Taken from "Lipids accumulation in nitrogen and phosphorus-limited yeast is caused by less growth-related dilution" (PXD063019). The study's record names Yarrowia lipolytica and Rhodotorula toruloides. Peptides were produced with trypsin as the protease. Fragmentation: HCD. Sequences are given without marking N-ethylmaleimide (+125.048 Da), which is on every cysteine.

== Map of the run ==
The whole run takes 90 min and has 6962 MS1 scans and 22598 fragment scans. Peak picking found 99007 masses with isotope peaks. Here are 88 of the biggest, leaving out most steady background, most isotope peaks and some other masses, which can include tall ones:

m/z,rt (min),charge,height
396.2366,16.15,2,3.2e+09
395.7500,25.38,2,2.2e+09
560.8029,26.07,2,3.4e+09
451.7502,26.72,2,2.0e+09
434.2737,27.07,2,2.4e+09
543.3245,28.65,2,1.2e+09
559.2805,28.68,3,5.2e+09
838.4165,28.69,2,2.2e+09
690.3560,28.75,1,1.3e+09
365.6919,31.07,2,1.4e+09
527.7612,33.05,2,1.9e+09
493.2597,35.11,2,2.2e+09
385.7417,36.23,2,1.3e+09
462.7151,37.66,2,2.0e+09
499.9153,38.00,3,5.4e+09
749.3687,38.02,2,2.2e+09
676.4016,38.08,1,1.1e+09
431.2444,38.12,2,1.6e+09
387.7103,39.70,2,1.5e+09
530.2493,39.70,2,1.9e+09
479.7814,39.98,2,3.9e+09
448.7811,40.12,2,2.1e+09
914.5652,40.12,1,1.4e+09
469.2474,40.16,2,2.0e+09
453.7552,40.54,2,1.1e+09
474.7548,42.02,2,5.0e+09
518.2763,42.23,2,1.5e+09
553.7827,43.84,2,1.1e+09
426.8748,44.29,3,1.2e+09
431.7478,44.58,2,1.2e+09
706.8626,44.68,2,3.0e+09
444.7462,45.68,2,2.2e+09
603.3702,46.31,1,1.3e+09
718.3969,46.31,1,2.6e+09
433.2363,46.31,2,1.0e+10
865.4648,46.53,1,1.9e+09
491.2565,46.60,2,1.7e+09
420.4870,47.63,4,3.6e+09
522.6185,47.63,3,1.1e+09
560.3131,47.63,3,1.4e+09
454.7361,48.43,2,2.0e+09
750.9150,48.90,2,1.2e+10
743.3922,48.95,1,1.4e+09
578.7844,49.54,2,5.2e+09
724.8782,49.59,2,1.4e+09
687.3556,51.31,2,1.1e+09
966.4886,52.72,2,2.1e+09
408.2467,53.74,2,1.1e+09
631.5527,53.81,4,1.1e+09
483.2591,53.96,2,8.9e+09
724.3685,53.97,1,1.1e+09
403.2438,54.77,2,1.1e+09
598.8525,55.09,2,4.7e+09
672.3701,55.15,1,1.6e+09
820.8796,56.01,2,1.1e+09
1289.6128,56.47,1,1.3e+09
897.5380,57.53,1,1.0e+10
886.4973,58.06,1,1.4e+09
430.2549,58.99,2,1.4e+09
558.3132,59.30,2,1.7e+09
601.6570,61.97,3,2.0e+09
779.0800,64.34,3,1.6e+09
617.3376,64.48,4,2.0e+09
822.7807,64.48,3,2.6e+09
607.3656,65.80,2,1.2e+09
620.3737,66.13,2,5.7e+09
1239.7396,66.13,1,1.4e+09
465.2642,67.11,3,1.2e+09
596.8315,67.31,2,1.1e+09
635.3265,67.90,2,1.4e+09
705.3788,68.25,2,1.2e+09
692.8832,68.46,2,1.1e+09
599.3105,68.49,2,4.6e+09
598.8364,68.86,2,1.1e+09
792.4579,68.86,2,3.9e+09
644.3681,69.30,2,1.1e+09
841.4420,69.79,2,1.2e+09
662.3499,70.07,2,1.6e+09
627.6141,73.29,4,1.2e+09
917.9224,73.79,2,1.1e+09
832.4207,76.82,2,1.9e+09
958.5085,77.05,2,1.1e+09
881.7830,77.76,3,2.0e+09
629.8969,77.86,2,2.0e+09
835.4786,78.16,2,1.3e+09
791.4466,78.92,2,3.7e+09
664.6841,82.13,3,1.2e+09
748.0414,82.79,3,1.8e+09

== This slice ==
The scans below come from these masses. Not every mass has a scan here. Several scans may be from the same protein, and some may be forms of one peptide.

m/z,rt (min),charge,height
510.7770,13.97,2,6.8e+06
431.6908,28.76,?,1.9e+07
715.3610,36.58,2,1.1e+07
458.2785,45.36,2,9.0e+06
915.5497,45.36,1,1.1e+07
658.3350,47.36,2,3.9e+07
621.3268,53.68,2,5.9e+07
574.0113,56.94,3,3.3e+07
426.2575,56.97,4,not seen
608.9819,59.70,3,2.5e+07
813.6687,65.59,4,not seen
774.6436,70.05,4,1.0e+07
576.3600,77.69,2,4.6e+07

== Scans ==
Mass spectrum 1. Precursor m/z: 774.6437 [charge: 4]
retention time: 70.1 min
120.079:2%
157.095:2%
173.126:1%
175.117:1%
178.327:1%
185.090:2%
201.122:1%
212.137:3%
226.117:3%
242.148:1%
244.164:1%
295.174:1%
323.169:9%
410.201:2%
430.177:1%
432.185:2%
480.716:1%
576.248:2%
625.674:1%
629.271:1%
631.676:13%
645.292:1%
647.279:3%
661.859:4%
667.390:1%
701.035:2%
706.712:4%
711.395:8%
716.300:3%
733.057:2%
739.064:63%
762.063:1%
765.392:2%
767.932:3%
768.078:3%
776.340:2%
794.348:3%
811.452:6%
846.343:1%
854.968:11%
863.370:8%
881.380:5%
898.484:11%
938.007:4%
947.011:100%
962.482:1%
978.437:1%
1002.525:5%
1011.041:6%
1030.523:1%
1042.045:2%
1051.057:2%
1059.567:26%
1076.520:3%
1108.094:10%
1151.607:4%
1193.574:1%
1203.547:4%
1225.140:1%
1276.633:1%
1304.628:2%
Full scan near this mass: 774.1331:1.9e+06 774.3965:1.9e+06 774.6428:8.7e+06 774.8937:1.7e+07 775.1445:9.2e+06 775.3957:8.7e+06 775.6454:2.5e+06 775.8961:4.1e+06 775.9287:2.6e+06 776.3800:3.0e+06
Matched peaks:
y1 175.117
y5 667.390
y11(2+) 661.859
y12(2+) 711.395
y13(2+) 767.932
y14(2+) 811.452
y15(2+) 854.968
y16(2+) 898.484
y17(2+) 947.011
y17(3+) 631.676
y18(2+) 1011.041
y19(2+) 1059.567
y19(3+) 706.712
y20(2+) 1108.094
y20(3+) 739.064
y21(2+) 1151.607
y21(3+) 768.078
y22(2+) 1225.140
b6 576.248
b7 647.279
b8 794.348
b9 881.380
b10 978.437
b12 1203.547
y6-17 765.392
y17-18(2+) 938.007
y18-17(2+) 1002.525
y19-17(2+) 1051.057
b5-18 430.177
b7-18 629.271
b8-18 776.340
b9-18 863.370
int SP-28 157.095
int SL-28 173.126
int SP 185.090
int SL 201.122
int PQ 226.117
int PPQ 323.169
int SPPQ 410.201
imm(F) 120.079
Peptide matches:
* MSGTAQAFSPPQPSSSLVSSPLRDEIHLR (prob. 99%)
From: BY PROTMAP: gi|472584938|gb|EMS22513.1| zinc finger, CCCH-type protein, cps3 [Rhodosporidium toruloides NP11] gi|647400927|emb|CDR46782.1| RHTO0S13e01706g1_1 [Rhodosporidium toruloides] (FGENESH: predicted gene_16.128, A0A0K3CVA6)

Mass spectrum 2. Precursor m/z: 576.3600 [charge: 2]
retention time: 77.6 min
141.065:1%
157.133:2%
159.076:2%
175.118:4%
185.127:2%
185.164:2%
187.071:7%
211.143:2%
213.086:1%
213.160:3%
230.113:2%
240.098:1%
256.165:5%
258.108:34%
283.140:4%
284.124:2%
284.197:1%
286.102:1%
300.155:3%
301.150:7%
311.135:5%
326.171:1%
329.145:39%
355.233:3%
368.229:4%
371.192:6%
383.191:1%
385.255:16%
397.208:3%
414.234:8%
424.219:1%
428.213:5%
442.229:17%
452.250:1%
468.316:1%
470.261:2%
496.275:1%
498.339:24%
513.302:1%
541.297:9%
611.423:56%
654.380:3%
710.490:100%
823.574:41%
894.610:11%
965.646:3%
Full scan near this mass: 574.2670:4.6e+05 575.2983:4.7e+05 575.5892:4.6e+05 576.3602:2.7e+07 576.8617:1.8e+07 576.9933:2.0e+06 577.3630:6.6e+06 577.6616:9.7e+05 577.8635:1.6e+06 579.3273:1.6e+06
Matched peaks:
y1 175.118
y3 385.255
y4 498.339
y5 611.423
y6 710.490
y7 823.574
y8 894.610
y9 965.646
b2 187.071
b3 258.108
b4 329.145
b5 442.229
b6 541.297
b7 654.380
y3-17 368.229
b3-18 240.098
b4-18 311.135
b5-18 424.219
a2 159.076
a3 230.113
a4 301.150
a5 414.234
a6 513.302
int AI-28 157.133
int AI 185.127
int IV-28 185.164
int IP 211.143
int IV 213.160
int AAI 256.165
int AIV 284.197
int AAIV 355.233
int DAAI 371.192
Peptide matches:
* ADAAIVIIPLR (prob. 99%)
From: Chalcone-flavanone isomerase-domain containing protein (FGENESH: predicted gene_9.221, A0A0K3CH23)

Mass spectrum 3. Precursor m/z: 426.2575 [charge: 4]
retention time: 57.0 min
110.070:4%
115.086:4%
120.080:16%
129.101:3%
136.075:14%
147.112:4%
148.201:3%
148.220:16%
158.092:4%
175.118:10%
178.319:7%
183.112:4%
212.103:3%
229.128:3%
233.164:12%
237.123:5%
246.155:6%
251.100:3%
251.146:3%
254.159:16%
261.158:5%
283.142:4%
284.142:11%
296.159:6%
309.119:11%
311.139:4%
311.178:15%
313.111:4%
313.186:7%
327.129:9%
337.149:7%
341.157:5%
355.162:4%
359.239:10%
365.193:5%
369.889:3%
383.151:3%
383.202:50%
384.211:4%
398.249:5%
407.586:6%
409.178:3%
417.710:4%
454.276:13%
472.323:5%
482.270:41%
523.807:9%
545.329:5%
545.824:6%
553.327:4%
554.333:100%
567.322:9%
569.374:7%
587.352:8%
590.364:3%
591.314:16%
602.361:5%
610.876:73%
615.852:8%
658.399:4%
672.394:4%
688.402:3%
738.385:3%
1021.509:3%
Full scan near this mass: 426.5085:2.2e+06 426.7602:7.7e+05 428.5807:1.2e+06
Matched peaks:
y1 175.118
y2 246.155
y3 359.239
y4 472.323
y5 569.374
y10(2+) 554.333
y10(3+) 369.889
y11(2+) 610.876
y11(3+) 407.586
b2 254.159
b3 383.202
b4 482.270
b10(2+) 567.322
b11(2+) 615.852
b12(2+) 672.394
y1-17 158.092
y2-17 229.128
y10-18(2+) 545.329
y10-17(2+) 545.824
y11-17(2+) 602.361
b3-18 365.193
a4 454.276
Peptide matches:
* RPEVLGT(-18.01)LREPLLAR (prob. 55%)
* RPEVLGTLRE(-18.01)PLLAR (prob. 30%)
These differ only in where the modification sits.
From: Chalcone-flavanone isomerase-domain containing protein (FGENESH: predicted gene_9.221, A0A0K3CH23)

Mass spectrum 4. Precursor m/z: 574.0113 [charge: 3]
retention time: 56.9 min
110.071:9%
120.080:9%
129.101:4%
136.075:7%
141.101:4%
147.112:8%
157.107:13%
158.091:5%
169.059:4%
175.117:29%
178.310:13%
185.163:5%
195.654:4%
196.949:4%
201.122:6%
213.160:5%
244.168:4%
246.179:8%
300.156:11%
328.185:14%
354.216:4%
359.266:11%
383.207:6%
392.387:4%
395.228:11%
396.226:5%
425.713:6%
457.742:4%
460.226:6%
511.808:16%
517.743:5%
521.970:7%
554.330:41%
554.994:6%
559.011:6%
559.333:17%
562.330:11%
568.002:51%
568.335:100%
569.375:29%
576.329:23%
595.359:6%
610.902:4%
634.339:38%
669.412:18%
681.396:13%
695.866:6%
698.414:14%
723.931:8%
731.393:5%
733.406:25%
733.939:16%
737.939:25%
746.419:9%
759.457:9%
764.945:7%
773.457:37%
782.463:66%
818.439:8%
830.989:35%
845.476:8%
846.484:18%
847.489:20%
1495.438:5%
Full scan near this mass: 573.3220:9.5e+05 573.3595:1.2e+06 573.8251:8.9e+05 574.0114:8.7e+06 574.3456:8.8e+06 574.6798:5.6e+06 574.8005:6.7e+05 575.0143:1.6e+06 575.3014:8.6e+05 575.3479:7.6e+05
Matched peaks:
y1 175.117
y5 569.375
y6 698.414
y12(2+) 669.412
y13(2+) 733.939
y14(2+) 782.463
b3 383.207
b5 595.359
b9(2+) 511.808
b10(2+) 576.329
b12(2+) 681.396
b13(2+) 737.939
b14(2+) 773.457
y1-18 157.107
y1-17 158.091
y10-18(2+) 554.330
b14-17(2+) 764.945
prec-18(3+) 568.002
prec-17(3+) 568.335
int VL-28 185.163
int VL 213.160
Peptide matches:
* RPEVLGTLREPLLAR (prob. 99%)
From: Chalcone-flavanone isomerase-domain containing protein (FGENESH: predicted gene_9.221, A0A0K3CH23)

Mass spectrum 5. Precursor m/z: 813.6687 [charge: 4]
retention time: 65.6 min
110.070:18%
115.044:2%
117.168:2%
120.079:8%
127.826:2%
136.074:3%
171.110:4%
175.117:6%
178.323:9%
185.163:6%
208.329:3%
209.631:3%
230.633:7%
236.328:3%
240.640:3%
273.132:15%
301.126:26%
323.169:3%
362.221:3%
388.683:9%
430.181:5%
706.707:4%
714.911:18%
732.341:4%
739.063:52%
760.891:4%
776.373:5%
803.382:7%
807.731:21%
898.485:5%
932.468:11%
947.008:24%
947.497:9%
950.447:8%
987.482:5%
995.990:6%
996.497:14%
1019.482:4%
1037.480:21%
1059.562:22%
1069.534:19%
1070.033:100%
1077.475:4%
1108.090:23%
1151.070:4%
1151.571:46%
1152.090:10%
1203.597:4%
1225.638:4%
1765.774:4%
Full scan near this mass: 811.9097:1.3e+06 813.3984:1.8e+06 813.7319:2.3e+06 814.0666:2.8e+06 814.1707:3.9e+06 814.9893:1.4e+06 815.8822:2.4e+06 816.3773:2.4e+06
Against scan 1, the neutral mass is about 156.10 Da heavier. Recurring here: that scan's y1, y16(2+), y17(2+), y19(2+), y19(3+), y20(2+) and y20(3+). Shifted by that mass: that scan's b6 to 732.341 (b7 here), b7 to 803.382 (b8 here), b8 to 950.447 (b9 here), b9 to 1037.480 (b10 here).
Matched peaks:
y1 175.117
y16(2+) 898.485
y17(2+) 947.008
y19(2+) 1059.562
y19(3+) 706.707
y20(2+) 1108.090
y20(3+) 739.063
b7 732.341
b8 803.382
b9 950.447
b10 1037.480
b10-18 1019.482
int PPQ 323.169
imm(H) 110.070
imm(F) 120.079
Peptide matches:
* RMSGTAQAFSPPQPSSSLVSSPLRDEIHLR (prob. 90%)
From: BY PROTMAP: gi|472584938|gb|EMS22513.1| zinc finger, CCCH-type protein, cps3 [Rhodosporidium toruloides NP11] gi|647400927|emb|CDR46782.1| RHTO0S13e01706g1_1 [Rhodosporidium toruloides] (FGENESH: predicted gene_16.128, A0A0K3CVA6)

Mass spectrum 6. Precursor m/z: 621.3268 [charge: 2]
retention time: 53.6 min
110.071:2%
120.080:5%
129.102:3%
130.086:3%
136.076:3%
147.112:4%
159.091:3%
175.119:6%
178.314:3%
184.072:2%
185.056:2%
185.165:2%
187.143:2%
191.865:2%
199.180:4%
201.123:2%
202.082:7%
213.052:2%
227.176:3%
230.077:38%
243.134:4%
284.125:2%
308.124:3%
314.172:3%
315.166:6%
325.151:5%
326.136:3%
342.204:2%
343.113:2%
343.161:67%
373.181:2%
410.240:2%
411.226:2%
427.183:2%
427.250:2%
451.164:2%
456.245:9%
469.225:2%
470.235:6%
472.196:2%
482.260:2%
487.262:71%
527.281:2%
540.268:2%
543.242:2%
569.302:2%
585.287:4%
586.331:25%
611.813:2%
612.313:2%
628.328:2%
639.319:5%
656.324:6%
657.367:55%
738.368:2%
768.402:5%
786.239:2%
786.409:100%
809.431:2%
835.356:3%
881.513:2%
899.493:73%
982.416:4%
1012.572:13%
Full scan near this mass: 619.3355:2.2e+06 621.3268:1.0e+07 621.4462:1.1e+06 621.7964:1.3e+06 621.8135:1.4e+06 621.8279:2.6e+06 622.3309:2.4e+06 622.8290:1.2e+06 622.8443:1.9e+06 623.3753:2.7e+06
Matched peaks:
y1 175.119
y5 487.262
y6 586.331
y7 657.367
y8 786.409
y9 899.493
y10 1012.572
b2 230.077
b3 343.161
b4 456.245
b5 585.287
b6 656.324
y4-17 373.181
y5-17 470.235
y6-17 569.302
y8-18 768.402
b2-17 213.052
b3-18 325.151
b3-17 326.136
b7-17 738.368
a2 202.082
a3 315.166
a6 628.328
int LL-28 199.180
int LL 227.176
int LE 243.134
int LEA 314.172
int DLL 342.204
Peptide matches:
* NDLLEAVPSGAR (prob. 99%)
From: FGENESH: predicted gene_7.283 protein (FGENESH: predicted gene_7.283, A0A0K3CHE9)

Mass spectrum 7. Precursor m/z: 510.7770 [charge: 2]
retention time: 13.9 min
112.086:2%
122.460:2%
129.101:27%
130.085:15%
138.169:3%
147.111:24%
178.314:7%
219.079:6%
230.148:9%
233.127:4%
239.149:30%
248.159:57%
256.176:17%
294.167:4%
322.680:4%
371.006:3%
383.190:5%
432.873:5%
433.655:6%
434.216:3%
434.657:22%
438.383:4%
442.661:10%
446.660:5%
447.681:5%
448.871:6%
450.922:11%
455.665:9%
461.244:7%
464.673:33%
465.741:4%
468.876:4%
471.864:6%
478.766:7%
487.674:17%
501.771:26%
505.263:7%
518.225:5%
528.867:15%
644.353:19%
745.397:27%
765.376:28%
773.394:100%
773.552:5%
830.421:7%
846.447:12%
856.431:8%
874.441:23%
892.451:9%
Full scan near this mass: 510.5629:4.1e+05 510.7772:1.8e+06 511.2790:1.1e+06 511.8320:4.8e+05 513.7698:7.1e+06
Matched peaks:
y1 147.111
y2 248.159
y5 505.263
y7 765.376
y7(2+) 383.190
y8(2+) 461.244
b2 256.176
b5(2+) 294.167
b6 644.353
b6(2+) 322.680
b7 773.394
b8 874.441
y1-18 129.101
y1-17 130.085
y2-18 230.148
b2-17 239.149
b8-18 856.431
a7 745.397
a8 846.447
prec-18(2+) 501.771
int PYAGE 518.225
imm(R-17) 112.086
Peptide matches:
* VRPYAGETK (prob. 95%)
From: DNA helicase (FGENESH: predicted gene_4.171, A0A0K3C9U6)

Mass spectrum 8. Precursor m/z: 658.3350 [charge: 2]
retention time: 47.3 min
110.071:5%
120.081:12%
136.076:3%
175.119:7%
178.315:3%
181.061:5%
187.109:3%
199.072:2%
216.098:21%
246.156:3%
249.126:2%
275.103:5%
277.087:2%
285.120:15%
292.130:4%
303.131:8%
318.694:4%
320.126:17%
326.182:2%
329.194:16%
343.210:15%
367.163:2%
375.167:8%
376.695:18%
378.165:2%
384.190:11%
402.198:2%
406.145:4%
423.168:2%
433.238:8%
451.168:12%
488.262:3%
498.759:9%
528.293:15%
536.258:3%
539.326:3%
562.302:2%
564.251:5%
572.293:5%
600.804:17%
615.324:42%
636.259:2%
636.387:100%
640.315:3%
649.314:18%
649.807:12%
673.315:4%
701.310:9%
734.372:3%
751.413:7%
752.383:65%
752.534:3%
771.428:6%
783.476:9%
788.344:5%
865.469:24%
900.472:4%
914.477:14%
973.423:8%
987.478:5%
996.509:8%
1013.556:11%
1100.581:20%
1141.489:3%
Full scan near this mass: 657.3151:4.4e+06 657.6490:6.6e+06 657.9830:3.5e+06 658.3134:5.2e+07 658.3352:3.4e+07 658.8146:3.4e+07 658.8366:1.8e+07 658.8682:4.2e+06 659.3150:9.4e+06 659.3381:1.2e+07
Matched peaks:
y1 175.119
y3 329.194
y5 539.326
y6 636.387
y6(2+) 318.694
y7 751.413
y8 914.477
y9 1013.556
y10 1100.581
b2 216.098
b3 303.131
b4 402.198
b9 987.478
y7-17 734.372
y9-17 996.509
y9-17(2+) 498.759
b2-17 199.072
b3-18 285.120
b4-18 384.190
int SV 187.109
int VYD 378.165
imm(Y) 136.076
Peptide matches:
* SQSVYDPPLPGR (prob. 99%)
From: FGENESH: predicted gene_7.283 protein (FGENESH: predicted gene_7.283, A0A0K3CHE9)

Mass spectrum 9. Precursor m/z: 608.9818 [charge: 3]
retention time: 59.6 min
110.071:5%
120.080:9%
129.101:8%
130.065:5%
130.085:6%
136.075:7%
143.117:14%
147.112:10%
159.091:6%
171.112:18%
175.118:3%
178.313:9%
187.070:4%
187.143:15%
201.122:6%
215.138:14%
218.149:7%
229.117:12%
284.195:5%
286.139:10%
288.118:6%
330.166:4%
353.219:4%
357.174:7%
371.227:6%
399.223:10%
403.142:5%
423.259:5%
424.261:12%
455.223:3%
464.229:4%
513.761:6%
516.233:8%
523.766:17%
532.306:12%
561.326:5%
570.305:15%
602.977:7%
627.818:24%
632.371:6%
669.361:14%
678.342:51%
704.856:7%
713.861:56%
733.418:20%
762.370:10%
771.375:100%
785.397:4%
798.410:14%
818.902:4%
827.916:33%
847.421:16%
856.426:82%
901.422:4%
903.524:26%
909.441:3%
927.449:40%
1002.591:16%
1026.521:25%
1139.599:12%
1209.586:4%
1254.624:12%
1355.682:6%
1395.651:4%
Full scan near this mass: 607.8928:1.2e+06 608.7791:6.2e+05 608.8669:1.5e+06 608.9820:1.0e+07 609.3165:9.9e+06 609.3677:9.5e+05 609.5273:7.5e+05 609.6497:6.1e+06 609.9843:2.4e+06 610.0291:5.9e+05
Matched peaks:
y1 147.112
y2 218.149
y6 532.306
y7 669.361
y8 798.410
y9 927.449
y9(2+) 464.229
y10 1026.521
y10(2+) 513.761
y11 1139.599
y11(2+) 570.305
y12 1254.624
y12(2+) 627.818
y13 1355.682
y13(2+) 678.342
y14(2+) 713.861
y15(2+) 771.375
y16(2+) 827.916
y17(2+) 856.426
b2 171.112
b3 284.195
b4 399.223
y1-18 129.101
y1-17 130.085
y2-17 201.122
y9-18 909.441
y9-18(2+) 455.223
y14-18(2+) 704.856
y15-18(2+) 762.370
y16-18(2+) 818.902
y17-18(2+) 847.421
a2 143.117
a4 371.227
prec-18(3+) 602.977
int DA 187.070
int LD 229.117
int GLD 286.139
int DAT 288.118
int TDL 330.166
int GLDA 357.174
int DATD 403.142
imm(H) 110.071
Peptide matches:
* LGLDATDLVEEHGGTVAK (prob. 99%)
From: Major facilitator superfamily domain-containing protein (AAT19DRAFT_11249, A0A2S9ZXL2)

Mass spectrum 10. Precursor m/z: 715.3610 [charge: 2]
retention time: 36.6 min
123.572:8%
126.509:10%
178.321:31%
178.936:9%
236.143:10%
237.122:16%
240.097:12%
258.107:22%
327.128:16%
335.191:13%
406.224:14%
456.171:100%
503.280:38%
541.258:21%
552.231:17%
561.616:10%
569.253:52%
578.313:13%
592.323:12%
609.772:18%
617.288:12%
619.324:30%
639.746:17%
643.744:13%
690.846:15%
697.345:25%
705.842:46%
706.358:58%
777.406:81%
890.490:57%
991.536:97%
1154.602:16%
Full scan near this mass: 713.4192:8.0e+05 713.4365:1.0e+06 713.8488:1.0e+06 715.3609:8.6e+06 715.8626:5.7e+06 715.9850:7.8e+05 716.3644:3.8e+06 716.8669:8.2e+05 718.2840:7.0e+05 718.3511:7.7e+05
Matched peaks:
y3 335.191
y4 406.224
y6 578.313
y8 777.406
y9 890.490
y10 991.536
y11 1154.602
y12-18(2+) 619.324
b3-18 258.107
prec-18(2+) 706.358
Peptide matches:
* SSTYTLAQTAASTK (prob. 99%)
From: Mitochondrial carrier domain-containing protein (AAT19DRAFT_16343, A0A2T0A327)

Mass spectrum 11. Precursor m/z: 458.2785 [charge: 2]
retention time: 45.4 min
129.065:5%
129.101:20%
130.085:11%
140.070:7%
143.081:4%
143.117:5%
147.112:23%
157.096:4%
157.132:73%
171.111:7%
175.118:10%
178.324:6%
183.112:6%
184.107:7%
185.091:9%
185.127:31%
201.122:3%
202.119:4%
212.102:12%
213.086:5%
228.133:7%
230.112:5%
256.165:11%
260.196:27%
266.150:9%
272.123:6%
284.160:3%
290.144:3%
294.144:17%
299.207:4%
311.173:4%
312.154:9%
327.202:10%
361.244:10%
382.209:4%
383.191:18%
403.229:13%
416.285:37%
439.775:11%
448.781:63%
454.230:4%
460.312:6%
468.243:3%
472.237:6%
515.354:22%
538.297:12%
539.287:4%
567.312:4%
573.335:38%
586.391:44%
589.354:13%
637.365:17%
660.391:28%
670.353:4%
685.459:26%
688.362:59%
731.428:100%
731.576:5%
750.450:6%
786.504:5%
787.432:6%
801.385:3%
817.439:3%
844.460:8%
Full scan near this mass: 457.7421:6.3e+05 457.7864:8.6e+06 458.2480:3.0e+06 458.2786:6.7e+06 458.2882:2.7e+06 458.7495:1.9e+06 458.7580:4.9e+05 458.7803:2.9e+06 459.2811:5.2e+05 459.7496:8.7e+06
Matched peaks:
y1 147.112
y2 260.196
y3 361.244
y4 460.312
y5 589.354
y6 660.391
y7 731.428
b2 185.127
b3 256.165
b4 327.202
y1-18 129.101
y1-17 130.085
a2 157.132
a4 299.207
int AAE 272.123
Peptide matches:
* ALAAEVTLK (prob. 99%)
From: BY PROTMAP: gi|472584402|gb|EMS21996.1| DNA/RNA helicase, DEAD/DEAH box type [Rhodosporidium toruloides NP11] gi|647395260|emb|CDR36546.1| RHTO0S02e03576g1_1 [Rhodosporidium toruloides] (FGENESH: predicted gene_8.401, A0A0K3CJH8)

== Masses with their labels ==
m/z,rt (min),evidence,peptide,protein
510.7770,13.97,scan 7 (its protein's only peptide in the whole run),VRPYAGETK,DNA helicase (A0A0K3C9U6) (rests on one peptide)
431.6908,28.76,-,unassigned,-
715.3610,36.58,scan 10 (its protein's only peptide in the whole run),SSTYTLAQTAASTK,Mitochondrial carrier domain-containing protein (A0A2T0A327) (rests on one peptide)
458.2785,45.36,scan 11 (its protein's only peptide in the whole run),ALAAEVTLK,"BY PROTMAP: gi|472584402|gb|EMS21996.1| DNA/RNA helicase, DEAD/DEAH box type [Rhodosporidium toruloides NP11] gi|647395260|emb|CDR36546.1| RHTO0S02e03576g1_1 [Rhodosporidium toruloides] (A0A0K3CJH8) (rests on one peptide)"
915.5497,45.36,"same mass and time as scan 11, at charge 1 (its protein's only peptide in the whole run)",ALAAEVTLK,"BY PROTMAP: gi|472584402|gb|EMS21996.1| DNA/RNA helicase, DEAD/DEAH box type [Rhodosporidium toruloides NP11] gi|647395260|emb|CDR36546.1| RHTO0S02e03576g1_1 [Rhodosporidium toruloides] (A0A0K3CJH8) (rests on one peptide)"
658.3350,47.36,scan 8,SQSVYDPPLPGR,FGENESH: predicted gene_7.283 protein (A0A0K3CHE9)
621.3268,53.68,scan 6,NDLLEAVPSGAR,FGENESH: predicted gene_7.283 protein (A0A0K3CHE9)
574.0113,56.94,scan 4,RPEVLGTLREPLLAR,Chalcone-flavanone isomerase-domain containing protein (A0A0K3CH23)
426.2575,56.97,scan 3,RPEVLGT(-18.01)LREPLLAR (site uncertain),Chalcone-flavanone isomerase-domain containing protein (A0A0K3CH23)
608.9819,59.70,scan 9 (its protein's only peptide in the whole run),LGLDATDLVEEHGGTVAK,Major facilitator superfamily domain-containing protein (A0A2S9ZXL2) (rests on one peptide)
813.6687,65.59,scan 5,RMSGTAQAFSPPQPSSSLVSSPLRDEIHLR,"BY PROTMAP: gi|472584938|gb|EMS22513.1| zinc finger, CCCH-type protein, cps3 [Rhodosporidium toruloides NP11] gi|647400927|emb|CDR46782.1| RHTO0S13e01706g1_1 [Rhodosporidium toruloides] (A0A0K3CVA6)"
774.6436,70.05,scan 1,MSGTAQAFSPPQPSSSLVSSPLRDEIHLR,"BY PROTMAP: gi|472584938|gb|EMS22513.1| zinc finger, CCCH-type protein, cps3 [Rhodosporidium toruloides NP11] gi|647400927|emb|CDR46782.1| RHTO0S13e01706g1_1 [Rhodosporidium toruloides] (A0A0K3CVA6)"
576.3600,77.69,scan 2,ADAAIVIIPLR,Chalcone-flavanone isomerase-domain containing protein (A0A0K3CH23)

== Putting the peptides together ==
- Scans 1 and 5: 2 peptides of BY PROTMAP: gi|472584938|gb|EMS22513.1| zinc finger, CCCH-type protein, cps3 [Rhodosporidium toruloides NP11] gi|647400927|emb|CDR46782.1| RHTO0S13e01706g1_1 [Rhodosporidium toruloides] (FGENESH: predicted gene_16.128, A0A0K3CVA6). These scans cover residues 648-677 of its 749 residues.
- Scans 2, 3 and 4: 2 peptides of Chalcone-flavanone isomerase-domain containing protein (FGENESH: predicted gene_9.221, A0A0K3CH23). These scans cover residues 179-189 and 269-283 of its 322 residues.
- Scans 6 and 8: 2 peptides of FGENESH: predicted gene_7.283 protein (FGENESH: predicted gene_7.283, A0A0K3CHE9). These scans cover residues 390-401 and 801-812 of its 821 residues.